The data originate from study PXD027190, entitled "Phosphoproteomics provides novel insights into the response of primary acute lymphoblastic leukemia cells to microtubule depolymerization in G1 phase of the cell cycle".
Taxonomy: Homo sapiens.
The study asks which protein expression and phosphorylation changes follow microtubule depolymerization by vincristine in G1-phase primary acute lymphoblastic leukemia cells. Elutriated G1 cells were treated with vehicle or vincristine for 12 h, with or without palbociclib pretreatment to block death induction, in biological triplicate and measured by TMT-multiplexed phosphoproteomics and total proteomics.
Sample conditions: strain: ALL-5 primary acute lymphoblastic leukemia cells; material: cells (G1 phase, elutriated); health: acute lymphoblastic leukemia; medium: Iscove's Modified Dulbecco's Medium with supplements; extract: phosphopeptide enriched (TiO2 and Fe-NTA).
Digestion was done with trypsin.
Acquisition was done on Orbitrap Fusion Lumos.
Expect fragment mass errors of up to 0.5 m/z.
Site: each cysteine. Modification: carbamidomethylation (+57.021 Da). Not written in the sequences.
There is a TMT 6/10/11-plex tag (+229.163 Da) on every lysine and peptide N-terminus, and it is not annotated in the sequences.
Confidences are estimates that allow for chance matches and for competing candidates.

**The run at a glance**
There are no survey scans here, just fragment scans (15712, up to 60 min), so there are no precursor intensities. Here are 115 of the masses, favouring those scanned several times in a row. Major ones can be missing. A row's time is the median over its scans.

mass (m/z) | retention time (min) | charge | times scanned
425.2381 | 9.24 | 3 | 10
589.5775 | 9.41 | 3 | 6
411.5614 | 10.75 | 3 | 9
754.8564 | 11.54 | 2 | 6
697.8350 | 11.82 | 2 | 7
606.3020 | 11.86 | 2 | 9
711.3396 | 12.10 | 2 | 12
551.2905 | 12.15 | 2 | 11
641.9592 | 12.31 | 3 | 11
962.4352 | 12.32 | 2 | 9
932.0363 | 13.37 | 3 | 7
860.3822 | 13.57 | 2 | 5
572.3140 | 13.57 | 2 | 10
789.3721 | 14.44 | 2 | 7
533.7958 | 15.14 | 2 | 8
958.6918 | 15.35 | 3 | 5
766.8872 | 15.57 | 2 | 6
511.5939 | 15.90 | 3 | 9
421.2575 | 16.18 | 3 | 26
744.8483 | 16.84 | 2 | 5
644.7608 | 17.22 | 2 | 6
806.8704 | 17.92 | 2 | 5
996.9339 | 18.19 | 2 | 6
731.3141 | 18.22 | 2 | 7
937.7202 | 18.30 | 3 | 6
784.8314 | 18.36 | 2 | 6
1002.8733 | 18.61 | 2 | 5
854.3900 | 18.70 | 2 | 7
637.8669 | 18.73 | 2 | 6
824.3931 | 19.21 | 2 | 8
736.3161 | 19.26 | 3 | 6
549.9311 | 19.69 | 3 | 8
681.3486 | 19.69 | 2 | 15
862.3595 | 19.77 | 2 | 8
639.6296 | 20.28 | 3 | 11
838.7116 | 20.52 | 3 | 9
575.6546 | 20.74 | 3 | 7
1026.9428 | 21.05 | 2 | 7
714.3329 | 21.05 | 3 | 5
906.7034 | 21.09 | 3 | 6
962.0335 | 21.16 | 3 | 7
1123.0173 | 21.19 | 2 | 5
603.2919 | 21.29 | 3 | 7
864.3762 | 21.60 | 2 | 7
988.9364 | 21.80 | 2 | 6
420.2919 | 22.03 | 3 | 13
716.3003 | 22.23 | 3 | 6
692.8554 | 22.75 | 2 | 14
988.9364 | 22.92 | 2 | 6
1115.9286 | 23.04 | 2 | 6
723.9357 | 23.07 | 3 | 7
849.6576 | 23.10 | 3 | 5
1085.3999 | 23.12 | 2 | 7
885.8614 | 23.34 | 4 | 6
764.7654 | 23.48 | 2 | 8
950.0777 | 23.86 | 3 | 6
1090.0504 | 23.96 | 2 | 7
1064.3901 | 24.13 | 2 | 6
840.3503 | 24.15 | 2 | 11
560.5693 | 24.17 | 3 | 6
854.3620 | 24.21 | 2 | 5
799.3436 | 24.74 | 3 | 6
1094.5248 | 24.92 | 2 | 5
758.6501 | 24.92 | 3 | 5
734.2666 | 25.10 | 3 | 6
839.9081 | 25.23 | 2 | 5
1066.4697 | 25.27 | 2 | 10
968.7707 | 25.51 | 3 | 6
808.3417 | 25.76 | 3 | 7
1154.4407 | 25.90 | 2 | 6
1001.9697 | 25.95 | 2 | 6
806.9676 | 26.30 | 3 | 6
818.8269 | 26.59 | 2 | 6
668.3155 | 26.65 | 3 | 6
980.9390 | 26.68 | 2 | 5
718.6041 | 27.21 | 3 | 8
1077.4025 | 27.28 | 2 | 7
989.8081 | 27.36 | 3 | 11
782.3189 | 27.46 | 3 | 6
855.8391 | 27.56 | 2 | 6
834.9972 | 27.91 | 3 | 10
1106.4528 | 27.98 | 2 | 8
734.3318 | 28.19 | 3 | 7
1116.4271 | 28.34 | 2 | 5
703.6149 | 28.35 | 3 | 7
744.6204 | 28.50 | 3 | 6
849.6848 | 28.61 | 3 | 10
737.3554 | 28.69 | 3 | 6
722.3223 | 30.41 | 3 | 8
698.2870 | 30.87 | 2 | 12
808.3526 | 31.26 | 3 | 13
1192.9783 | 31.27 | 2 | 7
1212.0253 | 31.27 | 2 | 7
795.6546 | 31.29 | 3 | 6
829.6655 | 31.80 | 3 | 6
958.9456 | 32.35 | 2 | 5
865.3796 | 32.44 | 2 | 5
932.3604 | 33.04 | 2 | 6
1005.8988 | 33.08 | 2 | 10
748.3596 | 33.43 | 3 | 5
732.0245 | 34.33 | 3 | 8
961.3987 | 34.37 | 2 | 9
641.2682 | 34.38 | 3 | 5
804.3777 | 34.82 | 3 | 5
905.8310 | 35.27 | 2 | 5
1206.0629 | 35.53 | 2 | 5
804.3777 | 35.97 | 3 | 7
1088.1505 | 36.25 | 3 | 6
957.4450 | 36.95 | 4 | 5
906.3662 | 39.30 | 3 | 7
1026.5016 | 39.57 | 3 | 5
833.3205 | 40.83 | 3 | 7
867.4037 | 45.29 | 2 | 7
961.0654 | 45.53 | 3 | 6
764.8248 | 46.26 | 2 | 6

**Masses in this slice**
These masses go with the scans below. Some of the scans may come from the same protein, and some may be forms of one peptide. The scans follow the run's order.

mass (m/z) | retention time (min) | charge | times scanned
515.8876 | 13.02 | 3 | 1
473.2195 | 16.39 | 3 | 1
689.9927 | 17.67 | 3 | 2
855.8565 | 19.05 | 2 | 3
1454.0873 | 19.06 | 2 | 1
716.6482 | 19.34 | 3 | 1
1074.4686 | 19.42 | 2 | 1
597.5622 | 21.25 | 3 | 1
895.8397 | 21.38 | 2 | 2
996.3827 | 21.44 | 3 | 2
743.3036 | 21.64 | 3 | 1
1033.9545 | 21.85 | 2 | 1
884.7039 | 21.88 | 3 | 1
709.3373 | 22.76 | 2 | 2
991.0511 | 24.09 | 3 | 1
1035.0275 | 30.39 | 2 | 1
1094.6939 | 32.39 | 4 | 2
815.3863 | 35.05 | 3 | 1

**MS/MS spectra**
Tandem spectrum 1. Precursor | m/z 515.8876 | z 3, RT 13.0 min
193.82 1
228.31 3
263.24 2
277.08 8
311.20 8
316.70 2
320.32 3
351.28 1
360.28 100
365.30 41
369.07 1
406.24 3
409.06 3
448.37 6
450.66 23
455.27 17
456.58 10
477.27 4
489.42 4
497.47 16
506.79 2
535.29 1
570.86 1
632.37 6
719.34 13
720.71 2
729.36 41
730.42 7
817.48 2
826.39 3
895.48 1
Interpreted peaks:
406.24 y3
316.70 y5(2+)
729.36 y6
365.30 y6(2+)
895.48 y8-H3PO4
448.37 y8-H3PO4(2+)
455.27 b2-H3PO4
228.31 b2-H3PO4(2+)
719.34 b4-H3PO4
360.28 b4-H3PO4(2+)
497.47 y8(2+) or b6-H2O(2+)
730.42 y6 isotope
Candidate sequences:
1. RS(ph)PS(ph)PPEACR (0.99)
Source protein: Interferon regulatory factor 8 (IRF8, Q02556)

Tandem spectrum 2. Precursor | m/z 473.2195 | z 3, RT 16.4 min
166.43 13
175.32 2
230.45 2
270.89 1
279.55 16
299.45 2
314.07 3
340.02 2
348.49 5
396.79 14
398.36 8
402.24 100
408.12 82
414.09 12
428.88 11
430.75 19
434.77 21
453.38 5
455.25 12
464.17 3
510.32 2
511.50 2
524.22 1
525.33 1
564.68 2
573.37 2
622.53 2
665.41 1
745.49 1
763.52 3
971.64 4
Interpreted peaks:
175.32 y1
166.43 y2(2+)
279.55 y4(2+)
510.32 b2
622.53 b8(2+)
763.52 b5-H3PO4
430.75 b6-H3PO4(2+)
573.37 b8-H3PO4(2+)
Candidate sequences:
1. S(ph)LPSS(ph)PERR (0.55)
2. S(ph)LPS(ph)SPERR (0.25)
3. SLPS(ph)S(ph)PERR (0.10)
Source protein: Protein phosphatase 1 regulatory subunit 3D (PPP1R3D, O95685)

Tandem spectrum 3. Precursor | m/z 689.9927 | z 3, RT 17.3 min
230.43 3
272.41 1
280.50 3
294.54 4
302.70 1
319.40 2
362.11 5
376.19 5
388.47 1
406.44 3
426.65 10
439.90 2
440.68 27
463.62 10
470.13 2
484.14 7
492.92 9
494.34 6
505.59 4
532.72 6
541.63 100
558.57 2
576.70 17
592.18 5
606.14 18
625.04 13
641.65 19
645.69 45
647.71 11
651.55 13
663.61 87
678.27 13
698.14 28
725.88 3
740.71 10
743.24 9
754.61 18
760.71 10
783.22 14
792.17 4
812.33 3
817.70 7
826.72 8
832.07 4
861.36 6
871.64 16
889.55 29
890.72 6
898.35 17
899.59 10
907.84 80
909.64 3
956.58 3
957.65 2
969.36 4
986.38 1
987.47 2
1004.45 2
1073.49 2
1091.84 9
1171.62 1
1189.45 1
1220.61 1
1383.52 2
Interpreted peaks:
319.40 y3
406.44 y4
463.62 y5
576.70 y6
494.34 y9(2+)
294.54 b1(2+)
376.19 b2(2+)
440.68 b3(2+)
484.14 b4(2+)
541.63 b5(2+)
606.14 b6(2+)
663.61 b7(2+)
832.07 b10(2+)
645.69 y7-H3PO4
760.71 y8-H3PO4
889.55 y9-H3PO4
1091.84 y11-H3PO4
698.14 b8-H3PO4(2+)
754.61 b9-H3PO4(2+)
783.22 b10-H3PO4(2+)
826.72 b11-H3PO4(2+)
890.72 y9-H3PO4 isotope
Candidate sequences:
1. KYESDEDS(ph)LGSSGR (0.95)
Source protein: Eukaryotic elongation factor 2 kinase (EEF2K, O00418)

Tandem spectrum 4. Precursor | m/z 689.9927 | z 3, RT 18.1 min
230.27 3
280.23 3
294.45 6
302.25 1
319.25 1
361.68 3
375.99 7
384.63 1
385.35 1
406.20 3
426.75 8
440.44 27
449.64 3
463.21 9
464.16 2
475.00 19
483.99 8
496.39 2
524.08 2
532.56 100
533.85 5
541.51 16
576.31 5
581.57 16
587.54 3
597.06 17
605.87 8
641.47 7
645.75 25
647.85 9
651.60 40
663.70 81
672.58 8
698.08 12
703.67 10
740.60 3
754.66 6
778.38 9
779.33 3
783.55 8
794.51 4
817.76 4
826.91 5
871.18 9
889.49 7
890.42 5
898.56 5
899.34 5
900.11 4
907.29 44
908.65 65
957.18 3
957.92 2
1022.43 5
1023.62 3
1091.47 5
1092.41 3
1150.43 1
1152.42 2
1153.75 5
Same precursor as scan 3. A modification may sit on another residue here, which would move the fragments between the two sites. Shared peaks include that scan's b1(2+), b2(2+), b3(2+), y3, y4, y5 and y6.
Interpreted peaks:
319.25 y3
406.20 y4
463.21 y5
576.31 y6
778.38 y8
907.29 y9
1022.43 y10
587.54 b1
294.45 b1(2+)
375.99 b2(2+)
440.44 b3(2+)
581.57 b5(2+)
645.75 b6(2+)
703.67 b7(2+)
1091.47 y11-H3PO4
475.00 b4-H3PO4(2+)
532.56 b5-H3PO4(2+)
597.06 b6-H3PO4(2+)
698.08 b8-H3PO4(2+)
754.66 b9-H3PO4(2+)
898.56 b13-H3PO4(2+)
464.16 y5 isotope
779.33 y8 isotope
1023.62 y10 isotope
1092.41 y11-H3PO4 isotope
Candidate sequences:
1. KYES(ph)DEDSLGSSGR (0.99)
Source protein: Eukaryotic elongation factor 2 kinase (EEF2K, O00418)

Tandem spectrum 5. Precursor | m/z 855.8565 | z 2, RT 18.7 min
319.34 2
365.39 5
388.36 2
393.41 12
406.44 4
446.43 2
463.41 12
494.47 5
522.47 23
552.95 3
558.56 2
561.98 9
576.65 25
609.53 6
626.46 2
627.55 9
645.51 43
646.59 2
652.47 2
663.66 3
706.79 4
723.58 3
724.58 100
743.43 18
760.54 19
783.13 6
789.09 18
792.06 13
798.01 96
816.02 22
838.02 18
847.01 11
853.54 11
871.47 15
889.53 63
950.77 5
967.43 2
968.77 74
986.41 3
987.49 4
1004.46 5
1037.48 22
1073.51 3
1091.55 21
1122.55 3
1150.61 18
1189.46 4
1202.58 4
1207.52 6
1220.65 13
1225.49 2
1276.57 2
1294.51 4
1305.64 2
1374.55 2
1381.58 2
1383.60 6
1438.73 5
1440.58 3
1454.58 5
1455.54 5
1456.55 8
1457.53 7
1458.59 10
Compared with scan 3, this peptide measures about 357.26 Da lighter. The peaks in common include that scan's y3, y4, y5 and y6.
Interpreted peaks:
319.34 y3
406.44 y4
463.41 y5
576.65 y6
743.43 y7
987.49 y9
1189.46 y11
393.41 b1
522.47 b2
609.53 b3
724.58 b4
853.54 b5
968.77 b6
1305.64 b9
388.36 y4-H2O
446.43 y5-NH3
558.56 y6-H2O
645.51 y7-H3PO4
760.54 y8-H3PO4
889.53 y9-H3PO4
1004.46 y10-H3PO4
1091.55 y11-H3PO4
1220.65 y12-H3PO4
1037.48 b7-H3PO4
1150.61 b8-H3PO4
1438.73 b12-H3PO4
365.39 a1
494.47 a2
847.01 precursor-H2O(2+)
646.59 y7-H3PO4 isotope
Candidate sequences:
1. YESDEDS(ph)LGSSGR (0.98)
Source protein: Eukaryotic elongation factor 2 kinase (EEF2K, O00418)

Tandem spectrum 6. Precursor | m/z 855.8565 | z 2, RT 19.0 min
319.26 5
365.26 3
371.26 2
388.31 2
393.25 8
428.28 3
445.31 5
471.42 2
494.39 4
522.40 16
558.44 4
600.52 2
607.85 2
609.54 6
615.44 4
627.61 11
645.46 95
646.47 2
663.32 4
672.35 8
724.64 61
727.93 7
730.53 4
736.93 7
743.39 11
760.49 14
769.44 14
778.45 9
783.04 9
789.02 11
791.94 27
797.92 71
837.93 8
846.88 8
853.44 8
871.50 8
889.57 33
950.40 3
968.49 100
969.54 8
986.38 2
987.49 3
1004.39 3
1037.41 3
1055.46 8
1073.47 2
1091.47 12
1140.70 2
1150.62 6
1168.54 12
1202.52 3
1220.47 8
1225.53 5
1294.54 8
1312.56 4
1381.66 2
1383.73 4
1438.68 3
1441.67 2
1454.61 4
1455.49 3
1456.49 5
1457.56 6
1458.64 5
The same precursor as scan 5 and at about the same time. A modification may sit on another residue here, which would move the fragments between the two sites. Shared peaks include that scan's b1, b2, b4, b5, b6, y3, y7 and y9.
Interpreted peaks:
319.26 y3
743.39 y7
987.49 y9
393.25 b1
522.40 b2
724.64 b4
853.44 b5
968.49 b6
1055.46 b7
1168.54 b8
1225.53 b9
388.31 y4-H3PO4
445.31 y5-H3PO4
558.44 y6-H3PO4
645.46 y7-H3PO4
760.49 y8-H3PO4
889.57 y9-H3PO4
1004.39 y10-H3PO4
1091.47 y11-H3PO4
1220.47 y12-H3PO4
950.40 b6-H2O
1037.41 b7-H2O
1150.62 b8-H2O
1294.54 b10-H3PO4
1381.66 b11-H3PO4
1438.68 b12-H3PO4
365.26 a1
494.39 a2
846.88 precursor-H2O(2+)
646.47 y7-H3PO4 isotope
Candidate sequences:
1. YESDEDSLGS(ph)SGR (0.60)
2. YESDEDSLGSS(ph)GR (0.40)
Source protein: Eukaryotic elongation factor 2 kinase (EEF2K, O00418)

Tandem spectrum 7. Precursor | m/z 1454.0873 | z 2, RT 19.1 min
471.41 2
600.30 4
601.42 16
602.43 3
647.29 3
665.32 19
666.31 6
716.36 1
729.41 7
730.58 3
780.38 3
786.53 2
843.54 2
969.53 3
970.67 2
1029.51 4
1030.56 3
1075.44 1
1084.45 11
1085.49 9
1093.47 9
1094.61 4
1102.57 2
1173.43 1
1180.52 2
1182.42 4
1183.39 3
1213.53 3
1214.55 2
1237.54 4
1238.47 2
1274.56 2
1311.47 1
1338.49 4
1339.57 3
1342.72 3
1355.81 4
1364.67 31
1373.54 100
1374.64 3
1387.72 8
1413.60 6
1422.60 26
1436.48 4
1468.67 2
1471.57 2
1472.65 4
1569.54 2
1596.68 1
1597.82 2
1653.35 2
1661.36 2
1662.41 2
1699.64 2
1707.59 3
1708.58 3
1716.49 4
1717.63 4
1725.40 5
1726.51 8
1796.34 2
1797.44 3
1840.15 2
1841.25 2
Interpreted peaks:
665.32 y6
780.38 y7
1093.47 y10
1180.52 y11
1237.54 y12
1338.49 y13
600.30 b3
729.41 b4
1182.42 b9
1311.47 b10
1569.54 b12
647.29 y6-H2O
1075.44 y10-H2O
1707.59 y16-H2O
969.53 b8-H3PO4
1084.45 b9-H3PO4
1213.53 b10-H3PO4
1342.72 b11-H3PO4
1422.60 b11-H2O
1471.57 b12-H3PO4
1699.64 a14
666.31 y6 isotope
730.58 b4 isotope
970.67 b8-H3PO4 isotope
1085.49 b9-H3PO4 isotope
1094.61 y10 isotope
1183.39 b9 isotope
1214.55 b10-H3PO4 isotope
1238.47 y12 isotope
1339.57 y13 isotope
Candidate sequences:
1. LQEEGGGS(ph)DEEETGSPSEDGM(ox)QSAR (0.99)
Source protein: Periodic tryptophan protein 1 homolog (PWP1, Q13610)

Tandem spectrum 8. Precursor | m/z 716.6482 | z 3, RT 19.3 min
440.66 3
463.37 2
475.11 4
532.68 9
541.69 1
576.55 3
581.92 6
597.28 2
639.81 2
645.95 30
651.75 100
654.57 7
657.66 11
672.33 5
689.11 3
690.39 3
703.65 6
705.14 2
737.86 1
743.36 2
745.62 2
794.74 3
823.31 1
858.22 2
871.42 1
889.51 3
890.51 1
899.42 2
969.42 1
Relative to scan 3, the neutral mass is about 79.97 Da heavier. Recurring here: that scan's y6. Moved by the same mass, divided by the ion's charge: that scan's b6(2+) to 645.95, b7(2+) to 703.65.
Interpreted peaks:
576.55 y6
743.36 y7
645.95 b6(2+)
703.65 b7(2+)
889.51 y9-H3PO4
475.11 b4-H3PO4(2+)
532.68 b5-H3PO4(2+)
654.57 b7-H3PO4(2+)
794.74 b9-H3PO4(2+)
890.51 y9-H3PO4 isotope
Candidate sequences:
1. KYES(ph)DEDS(ph)LGSSGR (0.85)
2. KY(ph)ESDEDS(ph)LGSSGR (0.10)
Source protein: Eukaryotic elongation factor 2 kinase (EEF2K, O00418)

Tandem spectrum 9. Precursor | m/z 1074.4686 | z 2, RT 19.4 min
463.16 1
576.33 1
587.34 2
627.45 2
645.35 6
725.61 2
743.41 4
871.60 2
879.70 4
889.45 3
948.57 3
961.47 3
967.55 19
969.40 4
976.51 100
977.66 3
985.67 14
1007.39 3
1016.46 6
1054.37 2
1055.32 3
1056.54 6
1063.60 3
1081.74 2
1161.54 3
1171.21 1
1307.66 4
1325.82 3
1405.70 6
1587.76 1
Relative to scan 5, this peptide measures about 437.22 Da heavier. Shared peaks include that scan's y5, y6 and y7. Moved by the same mass: that scan's b4 to 1161.54 (b5 here), b6 to 1405.70 (b7 here).
Interpreted peaks:
463.16 y5
576.33 y6
743.41 y7
879.70 b3
1161.54 b5
1405.70 b7
645.35 y7-H3PO4
889.45 y9-H3PO4
969.40 y9-H2O
948.57 b4-H3PO4
1063.60 b5-H3PO4
1307.66 b7-H3PO4
1587.76 b9-H3PO4
Candidate sequences:
1. KYES(ph)DEDS(ph)LGSSGR (0.98)
Source protein: Eukaryotic elongation factor 2 kinase (EEF2K, O00418)

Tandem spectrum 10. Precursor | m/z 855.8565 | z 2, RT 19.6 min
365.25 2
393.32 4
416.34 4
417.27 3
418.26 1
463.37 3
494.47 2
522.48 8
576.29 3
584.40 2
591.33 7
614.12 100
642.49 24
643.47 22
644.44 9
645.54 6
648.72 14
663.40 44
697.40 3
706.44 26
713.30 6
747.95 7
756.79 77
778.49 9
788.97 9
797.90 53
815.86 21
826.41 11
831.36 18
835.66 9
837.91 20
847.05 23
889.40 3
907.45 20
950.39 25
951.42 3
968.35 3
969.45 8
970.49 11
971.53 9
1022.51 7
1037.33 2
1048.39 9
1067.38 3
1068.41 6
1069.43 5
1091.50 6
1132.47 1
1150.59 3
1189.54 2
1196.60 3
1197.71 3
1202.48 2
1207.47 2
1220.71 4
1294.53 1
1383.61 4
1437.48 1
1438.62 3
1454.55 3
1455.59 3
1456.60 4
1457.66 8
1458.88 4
Same precursor as scan 5. A modification may sit on another residue here, which would move the fragments between the two sites. Shared peaks include that scan's b1, b2, y5, y6 and y11.
Interpreted peaks:
463.37 y5
576.29 y6
663.40 y7
778.49 y8
907.45 y9
1022.51 y10
1189.54 y11
393.32 b1
522.48 b2
1048.39 b6
889.40 y9-H2O
1091.50 y11-H3PO4
591.33 b3-H3PO4
706.44 b4-H3PO4
950.39 b6-H3PO4
1037.33 b7-H3PO4
1150.59 b8-H3PO4
1207.47 b9-H3PO4
1294.53 b10-H3PO4
1438.62 b12-H3PO4
365.25 a1
847.05 precursor-H2O(2+)
951.42 b6-H3PO4 isotope
Candidate sequences:
1. YES(ph)DEDSLGSSGR (0.99)
Source protein: Eukaryotic elongation factor 2 kinase (EEF2K, O00418)

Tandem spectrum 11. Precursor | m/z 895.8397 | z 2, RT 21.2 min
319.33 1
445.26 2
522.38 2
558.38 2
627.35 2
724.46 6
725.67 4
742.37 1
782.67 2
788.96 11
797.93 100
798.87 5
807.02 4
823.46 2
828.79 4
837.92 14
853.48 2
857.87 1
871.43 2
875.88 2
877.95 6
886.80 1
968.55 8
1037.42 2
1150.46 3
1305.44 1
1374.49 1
Compared with scan 5, this peptide measures about 79.97 Da heavier. Shared peaks include that scan's b2, b4, b5, b6 and y3. Moved by the same mass: scan 5's y7 to 823.46.
Interpreted peaks:
319.33 y3
823.46 y7
522.38 b2
724.46 b4
853.48 b5
968.55 b6
445.26 y5-H3PO4
558.38 y6-H3PO4
1037.42 b7-H3PO4
1150.46 b8-H3PO4
Candidate sequences:
1. YESDEDS(ph)LGS(ph)SGR (0.80)
2. YESDEDS(ph)LGSS(ph)GR (0.10)
Source protein: Eukaryotic elongation factor 2 kinase (EEF2K, O00418)

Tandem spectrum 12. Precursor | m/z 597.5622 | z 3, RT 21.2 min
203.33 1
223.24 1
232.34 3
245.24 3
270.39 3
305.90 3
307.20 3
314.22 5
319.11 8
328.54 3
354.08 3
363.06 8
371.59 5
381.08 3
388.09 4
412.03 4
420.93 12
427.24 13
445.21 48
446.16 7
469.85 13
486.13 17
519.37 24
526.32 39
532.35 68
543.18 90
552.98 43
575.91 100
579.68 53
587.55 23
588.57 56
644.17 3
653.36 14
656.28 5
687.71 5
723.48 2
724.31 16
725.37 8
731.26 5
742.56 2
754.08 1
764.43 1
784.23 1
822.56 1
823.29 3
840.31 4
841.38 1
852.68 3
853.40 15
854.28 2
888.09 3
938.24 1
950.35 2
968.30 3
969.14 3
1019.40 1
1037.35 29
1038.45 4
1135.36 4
Compared with scan 5, the neutral mass is about 79.97 Da heavier. The peaks in common include that scan's b4, b5, b6 and y3. Moved by the same mass: scan 5's y4 to 486.13, y5 to 543.18, y6 to 656.28, y7 to 823.29.
Interpreted peaks:
319.11 y3
486.13 y4
543.18 y5
656.28 y6
328.54 y6(2+)
823.29 y7
412.03 y7(2+)
938.24 y8
469.85 y8(2+)
724.31 b4
853.40 b5
427.24 b5(2+)
968.30 b6
1135.36 b7
653.36 b9(2+)
388.09 y4-H3PO4
445.21 y5-H3PO4
840.31 y8-H3PO4
420.93 y8-H3PO4(2+)
1037.35 b7-H3PO4
519.37 b7-H3PO4(2+)
575.91 b8-H3PO4(2+)
687.71 b10-H3PO4(2+)
731.26 b11-H3PO4(2+)
363.06 y7-H3PO4(2+) or b4(2+)
446.16 y5-H3PO4 isotope
725.37 b4 isotope
841.38 y8-H3PO4 isotope
854.28 b5 isotope
1038.45 b7-H3PO4 isotope
Candidate sequences:
1. YESDEDS(ph)LGS(ph)SGR (0.85)
2. YESDEDS(ph)LGSS(ph)GR (0.10)
Source protein: Eukaryotic elongation factor 2 kinase (EEF2K, O00418)

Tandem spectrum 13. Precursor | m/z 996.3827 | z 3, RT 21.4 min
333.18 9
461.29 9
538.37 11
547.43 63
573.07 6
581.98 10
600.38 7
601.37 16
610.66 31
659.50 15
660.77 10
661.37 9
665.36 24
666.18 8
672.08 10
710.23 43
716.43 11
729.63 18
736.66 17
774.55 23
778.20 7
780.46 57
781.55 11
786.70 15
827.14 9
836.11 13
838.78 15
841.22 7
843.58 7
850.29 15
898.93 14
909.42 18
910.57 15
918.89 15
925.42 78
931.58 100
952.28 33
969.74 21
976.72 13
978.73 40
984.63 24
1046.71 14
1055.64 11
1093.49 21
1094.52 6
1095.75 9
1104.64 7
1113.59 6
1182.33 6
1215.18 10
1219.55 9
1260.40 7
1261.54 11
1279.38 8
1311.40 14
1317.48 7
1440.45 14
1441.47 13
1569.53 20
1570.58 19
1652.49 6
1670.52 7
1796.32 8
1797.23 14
Against scan 7, this peptide measures about 79.97 Da heavier. Shared peaks include scan 7's b3, b4, b10, b12, y6, y7 and y10. Shifted by that mass: that scan's y11 to 1260.40, y12 to 1317.48.
Interpreted peaks:
333.18 y3
461.29 y4
665.36 y6
780.46 y7
909.42 y8
1093.49 y10
547.43 y10(2+)
1260.40 y11
1317.48 y12
659.50 y12(2+)
710.23 y13(2+)
774.55 y14(2+)
838.78 y15(2+)
600.38 b3
729.63 b4
843.58 b6
1311.40 b10
1440.45 b11
1569.53 b12
1670.52 b13
836.11 b13(2+)
1104.64 b18(2+)
581.98 y11-H3PO4(2+)
1219.55 y12-H3PO4
610.66 y12-H3PO4(2+)
660.77 y13-H3PO4(2+)
736.66 b12-H3PO4(2+)
827.14 b13-H2O(2+)
898.93 b15-H3PO4(2+)
1055.64 b18-H3PO4(2+)
1215.18 b21-H3PO4(2+)
1279.38 b22-H3PO4(2+)
786.70 b5 or b13-H3PO4(2+)
666.18 y6 isotope
781.55 y7 isotope
1094.52 y10 isotope
1441.47 b11 isotope
1570.58 b12 isotope
Candidate sequences:
1. LQEEGGGS(ph)DEEETGS(ph)PSEDGM(ox)QSAR (0.98)
Source protein: Periodic tryptophan protein 1 homolog (PWP1, Q13610)

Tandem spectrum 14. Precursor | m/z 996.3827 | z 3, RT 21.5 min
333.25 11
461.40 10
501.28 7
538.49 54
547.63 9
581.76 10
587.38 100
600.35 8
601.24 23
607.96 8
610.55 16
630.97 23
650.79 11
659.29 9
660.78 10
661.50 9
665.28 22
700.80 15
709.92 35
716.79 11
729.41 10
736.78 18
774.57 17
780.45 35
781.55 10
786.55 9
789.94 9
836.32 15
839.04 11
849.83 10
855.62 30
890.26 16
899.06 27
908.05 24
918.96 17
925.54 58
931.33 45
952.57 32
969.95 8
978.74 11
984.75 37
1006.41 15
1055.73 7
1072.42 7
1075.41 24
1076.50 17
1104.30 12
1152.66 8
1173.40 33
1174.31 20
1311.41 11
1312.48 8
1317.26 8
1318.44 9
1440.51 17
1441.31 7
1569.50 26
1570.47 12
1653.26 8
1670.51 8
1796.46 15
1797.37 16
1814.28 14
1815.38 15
Same precursor as scan 13 and at about the same time. A modification may sit on another residue here, which would move the fragments between the two sites. Recurring here: that scan's y4, y6, y7, y12, y12(2+), y13(2+), y14(2+) and y15(2+).
Interpreted peaks:
333.25 y3
461.40 y4
665.28 y6
780.45 y7
1173.40 y10
587.38 y10(2+)
630.97 y11(2+)
1317.26 y12
659.29 y12(2+)
709.92 y13(2+)
774.57 y14(2+)
839.04 y15(2+)
600.35 b3
729.41 b4
1311.41 b10
1440.51 b11
1569.50 b12
1670.51 b13
836.32 b13(2+)
908.05 b15(2+)
1104.30 b18(2+)
1075.41 y10-H3PO4
581.76 y11-H3PO4(2+)
610.55 y12-H3PO4(2+)
660.78 y13-H3PO4(2+)
700.80 y13-H2O(2+)
789.94 y15-H3PO4(2+)
855.62 b14-H2O(2+)
899.06 b15-H2O(2+)
1055.73 b18-H3PO4(2+)
1152.66 b19-H2O(2+)
538.49 y10-H3PO4(2+) or y9(2+)
781.55 y7 isotope
1174.31 y10 isotope
1312.48 b10 isotope
1441.31 b11 isotope
1570.47 b12 isotope
Candidate sequences:
1. LQEEGGGS(ph)DEEETGSPS(ph)EDGM(ox)QSAR (0.80)
2. LQEEGGGS(ph)DEEETGS(ph)PSEDGM(ox)QSAR (0.20)
Source protein: Periodic tryptophan protein 1 homolog (PWP1, Q13610)

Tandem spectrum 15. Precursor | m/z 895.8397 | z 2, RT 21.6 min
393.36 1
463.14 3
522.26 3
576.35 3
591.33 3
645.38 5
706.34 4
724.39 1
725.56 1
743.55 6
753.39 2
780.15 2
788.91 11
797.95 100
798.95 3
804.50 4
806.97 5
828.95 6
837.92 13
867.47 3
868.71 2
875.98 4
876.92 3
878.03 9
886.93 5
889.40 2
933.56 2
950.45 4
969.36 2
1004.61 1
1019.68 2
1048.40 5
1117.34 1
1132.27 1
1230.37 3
Against scan 5, this peptide measures about 79.97 Da heavier. The peaks in common include scan 5's b2, y5 and y6. Shifted by that mass: that scan's b4 to 804.50, b6 to 1048.40.
Interpreted peaks:
463.14 y5
576.35 y6
522.26 b2
804.50 b4
1048.40 b6
645.38 y7-H3PO4
889.40 y9-H3PO4
969.36 y9-H2O
591.33 b3-H3PO4
706.34 b4-H3PO4
950.45 b6-H3PO4
1117.34 b7-H3PO4
1230.37 b8-H3PO4
886.93 precursor-H2O(2+)
Candidate sequences:
1. YES(ph)DEDS(ph)LGSSGR (0.98)
Source protein: Eukaryotic elongation factor 2 kinase (EEF2K, O00418)

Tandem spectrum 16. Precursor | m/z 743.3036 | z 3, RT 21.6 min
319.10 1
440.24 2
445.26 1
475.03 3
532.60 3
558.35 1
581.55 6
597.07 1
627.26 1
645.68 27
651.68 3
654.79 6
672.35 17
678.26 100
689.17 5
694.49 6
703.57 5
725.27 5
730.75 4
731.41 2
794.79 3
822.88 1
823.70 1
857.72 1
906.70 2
Interpreted peaks:
645.68 b6(2+)
703.57 b7(2+)
445.26 y5-H3PO4
725.27 y7-H3PO4
730.75 y12-H2O(2+)
475.03 b4-H3PO4(2+)
532.60 b5-H3PO4(2+)
654.79 b7-H3PO4(2+)
694.49 b7-H2O(2+)
794.79 b9-H3PO4(2+)
906.70 b11-H3PO4(2+)
Candidate sequences:
1. KYES(ph)DEDS(ph)LGS(ph)SGR (0.75)
2. KYES(ph)DEDS(ph)LGSS(ph)GR (0.15)
Source protein: Eukaryotic elongation factor 2 kinase (EEF2K, O00418)

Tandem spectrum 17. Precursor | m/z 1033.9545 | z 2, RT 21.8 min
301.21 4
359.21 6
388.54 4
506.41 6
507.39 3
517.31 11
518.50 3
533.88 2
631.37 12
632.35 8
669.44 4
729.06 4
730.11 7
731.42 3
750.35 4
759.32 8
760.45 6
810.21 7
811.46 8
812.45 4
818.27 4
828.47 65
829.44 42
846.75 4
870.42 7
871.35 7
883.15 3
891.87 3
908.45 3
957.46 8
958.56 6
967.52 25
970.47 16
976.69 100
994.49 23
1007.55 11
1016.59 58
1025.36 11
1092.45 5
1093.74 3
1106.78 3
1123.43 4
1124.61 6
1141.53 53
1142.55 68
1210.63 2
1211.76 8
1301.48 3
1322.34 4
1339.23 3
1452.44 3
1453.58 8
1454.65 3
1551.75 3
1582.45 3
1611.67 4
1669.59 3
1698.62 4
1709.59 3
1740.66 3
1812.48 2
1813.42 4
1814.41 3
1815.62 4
Interpreted peaks:
359.21 y3
506.41 y4
669.44 y5
870.42 y7
957.46 y8
1141.53 y10
301.21 b1
517.31 b3
631.37 b4
759.32 b5
1123.43 y10-H2O
1210.63 y11-H3PO4
828.47 b6-H3PO4
908.45 b6-H2O
1092.45 b8-H2O
731.42 a5
518.50 b3 isotope
829.44 b6-H3PO4 isotope
Candidate sequences:
1. ASENQS(ph)PSSSNYFSPR (0.95)
Source protein: Zinc finger and BTB domain-containing protein 22 (ZBTB22, O15209)

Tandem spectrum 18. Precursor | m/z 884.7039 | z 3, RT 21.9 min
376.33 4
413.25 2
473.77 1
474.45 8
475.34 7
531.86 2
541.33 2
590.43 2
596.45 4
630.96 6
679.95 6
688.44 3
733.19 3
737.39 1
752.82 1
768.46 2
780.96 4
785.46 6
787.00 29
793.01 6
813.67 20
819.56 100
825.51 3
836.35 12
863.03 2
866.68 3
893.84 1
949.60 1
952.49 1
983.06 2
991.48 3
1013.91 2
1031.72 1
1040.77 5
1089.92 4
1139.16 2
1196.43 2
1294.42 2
Interpreted peaks:
836.35 y7
1196.43 y10
679.95 b10-H3PO4(2+)
Candidate sequences:
1. GFPY(ph)GHLHAS(ph)NVM(ox)LDGDTCR (0.45)
2. GFPY(ph)GHLHASNVM(ox)LDGDT(ph)CR (0.10)
3. another sequence or form (0.45)
Source protein: PX domain-containing protein kinase-like protein (PXK, Q7Z7A4), if the peptide is right

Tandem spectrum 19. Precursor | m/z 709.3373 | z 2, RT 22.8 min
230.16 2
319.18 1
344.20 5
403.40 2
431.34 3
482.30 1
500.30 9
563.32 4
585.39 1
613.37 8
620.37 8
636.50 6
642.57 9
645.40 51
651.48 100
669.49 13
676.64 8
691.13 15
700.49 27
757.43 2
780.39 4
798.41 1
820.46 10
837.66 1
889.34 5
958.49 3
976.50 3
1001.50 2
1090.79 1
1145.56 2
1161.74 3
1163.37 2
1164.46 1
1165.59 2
Interpreted peaks:
319.18 y3
563.32 y5
620.37 y6
820.46 y8
344.20 b1
431.34 b2
798.41 b5
889.34 y9-H3PO4
976.50 y10-H3PO4
500.30 b3-H3PO4
613.37 b4-H3PO4
780.39 b5-H2O
757.43 b6-H3PO4
1001.50 b8-H3PO4
1145.56 b10-H3PO4
403.40 a2
Candidate sequences:
1. NSS(ph)ISGPFGSR (0.95)
Source protein: Periodic tryptophan protein 1 homolog (PWP1, Q13610)

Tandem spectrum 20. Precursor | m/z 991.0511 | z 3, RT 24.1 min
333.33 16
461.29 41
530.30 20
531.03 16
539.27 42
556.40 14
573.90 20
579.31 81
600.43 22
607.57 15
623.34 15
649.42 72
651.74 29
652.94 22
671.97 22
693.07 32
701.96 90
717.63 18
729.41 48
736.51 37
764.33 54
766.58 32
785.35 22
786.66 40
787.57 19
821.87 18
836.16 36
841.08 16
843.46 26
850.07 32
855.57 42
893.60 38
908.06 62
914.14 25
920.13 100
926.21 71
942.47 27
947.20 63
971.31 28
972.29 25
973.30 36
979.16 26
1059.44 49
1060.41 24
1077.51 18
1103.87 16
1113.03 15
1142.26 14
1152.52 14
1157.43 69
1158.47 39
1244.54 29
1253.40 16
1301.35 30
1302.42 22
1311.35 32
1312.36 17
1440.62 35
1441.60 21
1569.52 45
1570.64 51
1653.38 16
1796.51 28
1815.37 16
Against scan 13, the neutral mass is about 15.99 Da lighter. The peaks in common include scan 13's b3, b4, b6, b11, b12, b13(2+), y3 and y4. Moved by the same mass: that scan's y6 to 649.42, y7 to 764.33, y8 to 893.60, y11 to 1244.54, y12 to 1301.35.
Interpreted peaks:
333.33 y3
461.29 y4
649.42 y6
764.33 y7
893.60 y8
1157.43 y10
579.31 y10(2+)
1244.54 y11
1301.35 y12
651.74 y12(2+)
701.96 y13(2+)
766.58 y14(2+)
600.43 b3
729.41 b4
843.46 b6
1440.62 b11
1569.52 b12
785.35 b12(2+)
836.16 b13(2+)
908.06 b15(2+)
1059.44 y10-H3PO4
530.30 y10-H3PO4(2+)
573.90 y11-H3PO4(2+)
717.63 y14-H3PO4(2+)
821.87 y15-H2O(2+)
671.97 b11-H3PO4(2+)
736.51 b12-H3PO4(2+)
855.57 b14-H2O(2+)
786.66 b5 or b13-H3PO4(2+)
1113.03 b19-H3PO4(2+) or y21-H2O(2+)
1311.35 b10 or b22-H2O(2+)
1158.47 y10 isotope
1302.42 y12 isotope
1441.60 b11 isotope
1570.64 b12 isotope
Candidate sequences:
1. LQEEGGGS(ph)DEEETGSPS(ph)EDGMQSAR (0.70)
2. LQEEGGGS(ph)DEEETGS(ph)PSEDGMQSAR (0.25)
Source protein: Periodic tryptophan protein 1 homolog (PWP1, Q13610)

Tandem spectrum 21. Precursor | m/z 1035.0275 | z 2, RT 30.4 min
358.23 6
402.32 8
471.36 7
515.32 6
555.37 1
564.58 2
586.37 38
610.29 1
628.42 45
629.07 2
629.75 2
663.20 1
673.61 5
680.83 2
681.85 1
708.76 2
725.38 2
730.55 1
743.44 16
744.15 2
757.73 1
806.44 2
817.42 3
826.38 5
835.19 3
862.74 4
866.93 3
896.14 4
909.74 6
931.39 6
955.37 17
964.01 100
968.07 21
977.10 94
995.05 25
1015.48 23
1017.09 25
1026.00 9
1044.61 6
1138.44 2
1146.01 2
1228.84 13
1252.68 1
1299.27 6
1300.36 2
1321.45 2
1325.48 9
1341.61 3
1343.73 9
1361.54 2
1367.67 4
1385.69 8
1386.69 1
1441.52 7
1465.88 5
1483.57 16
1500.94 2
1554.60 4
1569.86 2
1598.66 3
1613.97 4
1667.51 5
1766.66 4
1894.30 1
Interpreted peaks:
402.32 y3
515.32 y4
628.42 y5
743.44 y6
1138.44 y9
1252.68 y10
1483.57 y13
1598.66 y14
358.23 b1
471.36 b2
586.37 b3
817.42 b6
931.39 b7
1044.61 b8
1441.52 b11
1554.60 b12
725.38 y6-H2O
826.38 y7-H3PO4
1385.69 y13-H3PO4
1500.94 y14-H3PO4
1613.97 y15-H3PO4
1343.73 b11-H3PO4
1569.86 b13-H3PO4
1026.00 precursor-H2O(2+)
1386.69 y13-H3PO4 isotope
Candidate sequences:
1. QIDSGSNLTT(ph)DLIVQR (0.85)
2. QIDSGSNLT(ph)TDLIVQR (0.15)
Source protein: Ethanolamine-phosphate cytidylyltransferase (PCYT2, Q99447)

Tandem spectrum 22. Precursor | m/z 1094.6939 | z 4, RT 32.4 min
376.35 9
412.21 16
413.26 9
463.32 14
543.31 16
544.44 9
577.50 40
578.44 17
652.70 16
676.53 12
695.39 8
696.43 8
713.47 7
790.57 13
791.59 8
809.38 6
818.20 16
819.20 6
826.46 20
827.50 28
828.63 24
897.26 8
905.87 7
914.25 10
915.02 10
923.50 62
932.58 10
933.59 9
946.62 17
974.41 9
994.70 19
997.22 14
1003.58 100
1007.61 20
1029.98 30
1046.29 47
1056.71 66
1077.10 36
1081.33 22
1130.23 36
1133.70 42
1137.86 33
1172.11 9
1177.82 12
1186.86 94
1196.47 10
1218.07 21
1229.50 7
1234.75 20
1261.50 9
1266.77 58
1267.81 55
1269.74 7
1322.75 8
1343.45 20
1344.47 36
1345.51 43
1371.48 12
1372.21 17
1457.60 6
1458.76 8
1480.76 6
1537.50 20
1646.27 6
Interpreted peaks:
376.35 y1
463.32 y2
577.50 y3
676.53 y4
790.57 y5
818.20 y13(2+)
1372.21 y22(2+)
946.62 b15(2+)
1056.71 b17(2+)
1130.23 b18(2+)
1186.86 b19(2+)
1266.77 b20(2+)
1371.48 b22(2+)
1537.50 b25(2+)
1046.29 b8-H2O
897.26 b15-H3PO4(2+)
1007.61 b17-H3PO4(2+)
1081.33 b18-H3PO4(2+)
1137.86 b19-H3PO4(2+)
1322.75 b22-H3PO4(2+)
578.44 y3 isotope
791.59 y5 isotope
Candidate sequences:
1. AGHDGDS(ph)DGDS(ph)DDEEGYFICPITDDPSSNQNVNSK (0.65)
2. another sequence or form (0.35)
Source protein: Eukaryotic elongation factor 2 kinase (EEF2K, O00418), if the peptide is right

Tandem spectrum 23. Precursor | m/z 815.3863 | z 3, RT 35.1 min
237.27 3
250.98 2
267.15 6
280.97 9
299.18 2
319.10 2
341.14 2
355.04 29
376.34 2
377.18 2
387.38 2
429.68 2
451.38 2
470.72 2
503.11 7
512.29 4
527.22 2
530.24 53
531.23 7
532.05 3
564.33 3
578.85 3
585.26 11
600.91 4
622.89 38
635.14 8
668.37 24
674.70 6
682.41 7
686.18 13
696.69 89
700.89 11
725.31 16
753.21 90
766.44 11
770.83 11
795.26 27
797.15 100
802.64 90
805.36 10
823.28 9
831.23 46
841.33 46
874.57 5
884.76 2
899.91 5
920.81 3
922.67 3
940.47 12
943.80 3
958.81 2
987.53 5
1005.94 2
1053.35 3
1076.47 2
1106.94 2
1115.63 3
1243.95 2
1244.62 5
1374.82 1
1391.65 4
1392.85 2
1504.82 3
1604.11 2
Interpreted peaks:
319.10 y3
376.34 y4
530.24 y6
841.33 y9
940.47 y10
470.72 y10(2+)
1053.35 y11
600.91 y12(2+)
585.26 b3
987.53 b6
1115.63 b7
1244.62 b8
622.89 b8(2+)
1391.65 b9
1504.82 b10
753.21 b10(2+)
802.64 b11(2+)
831.23 b12(2+)
874.57 b13(2+)
512.29 y6-H2O
686.18 y8-H3PO4
766.44 y8-H2O
823.28 y9-H2O
531.23 y6 isotope
Candidate sequences:
1. QQVSWEQEFLVGSS(ph)PGGSGR (0.95)
Source protein: Spindlin interactor and repressor of chromatin-binding protein (SPINDOC, Q9BUA3)

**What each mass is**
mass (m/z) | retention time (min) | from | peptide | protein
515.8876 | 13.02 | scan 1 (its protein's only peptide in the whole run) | RS(ph)PS(ph)PPEACR | IRF8 (rests on one peptide)
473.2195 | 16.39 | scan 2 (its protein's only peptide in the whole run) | S(ph)LPSS(ph)PERR (site uncertain) | PPP1R3D (rests on one peptide)
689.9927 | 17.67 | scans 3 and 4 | KYES(ph)DEDSLGSSGR | EEF2K
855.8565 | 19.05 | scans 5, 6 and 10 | YES(ph)DEDSLGSSGR | EEF2K
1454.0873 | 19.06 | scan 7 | LQEEGGGS(ph)DEEETGSPSEDGM(ox)QSAR | PWP1
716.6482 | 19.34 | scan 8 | KYES(ph)DEDS(ph)LGSSGR (site uncertain) | EEF2K
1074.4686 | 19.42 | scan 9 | KYES(ph)DEDS(ph)LGSSGR | EEF2K
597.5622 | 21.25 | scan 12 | YESDEDS(ph)LGS(ph)SGR (site uncertain) | EEF2K
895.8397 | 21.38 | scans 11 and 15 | YES(ph)DEDS(ph)LGSSGR | EEF2K
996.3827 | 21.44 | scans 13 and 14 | LQEEGGGS(ph)DEEETGS(ph)PSEDGM(ox)QSAR | PWP1
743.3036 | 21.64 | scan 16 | KYES(ph)DEDS(ph)LGS(ph)SGR (site uncertain) | EEF2K
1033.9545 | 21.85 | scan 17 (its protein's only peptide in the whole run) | ASENQS(ph)PSSSNYFSPR | ZBTB22 (rests on one peptide)
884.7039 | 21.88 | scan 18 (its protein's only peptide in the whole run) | GFPY(ph)GHLHAS(ph)NVM(ox)LDGDTCR (only a guess) | PXK, if the peptide is right (rests on one peptide)
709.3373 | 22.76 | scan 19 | NSS(ph)ISGPFGSR | PWP1
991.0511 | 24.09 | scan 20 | LQEEGGGS(ph)DEEETGSPS(ph)EDGMQSAR (site uncertain) | PWP1
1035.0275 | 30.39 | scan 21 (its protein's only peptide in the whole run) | QIDSGSNLTT(ph)DLIVQR (site uncertain) | PCYT2 (rests on one peptide)
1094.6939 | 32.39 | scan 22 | AGHDGDS(ph)DGDS(ph)DDEEGYFICPITDDPSSNQNVNSK (uncertain) | EEF2K, if the peptide is right
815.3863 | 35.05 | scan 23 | QQVSWEQEFLVGSS(ph)PGGSGR | SPINDOC

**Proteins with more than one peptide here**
- Scans 3, 4, 5, 6, 8, 9, 10, 11, 12, 15 and 16: 2 peptides of Eukaryotic elongation factor 2 kinase (EEF2K, O00418). These scans cover residues 467-480 of its 725 residues. Scan 22 may belong here too.
- Scans 7, 13, 14, 19 and 20: 2 peptides of Periodic tryptophan protein 1 homolog (PWP1, Q13610). These scans cover residues 43-67 and 483-493 of its 501 residues.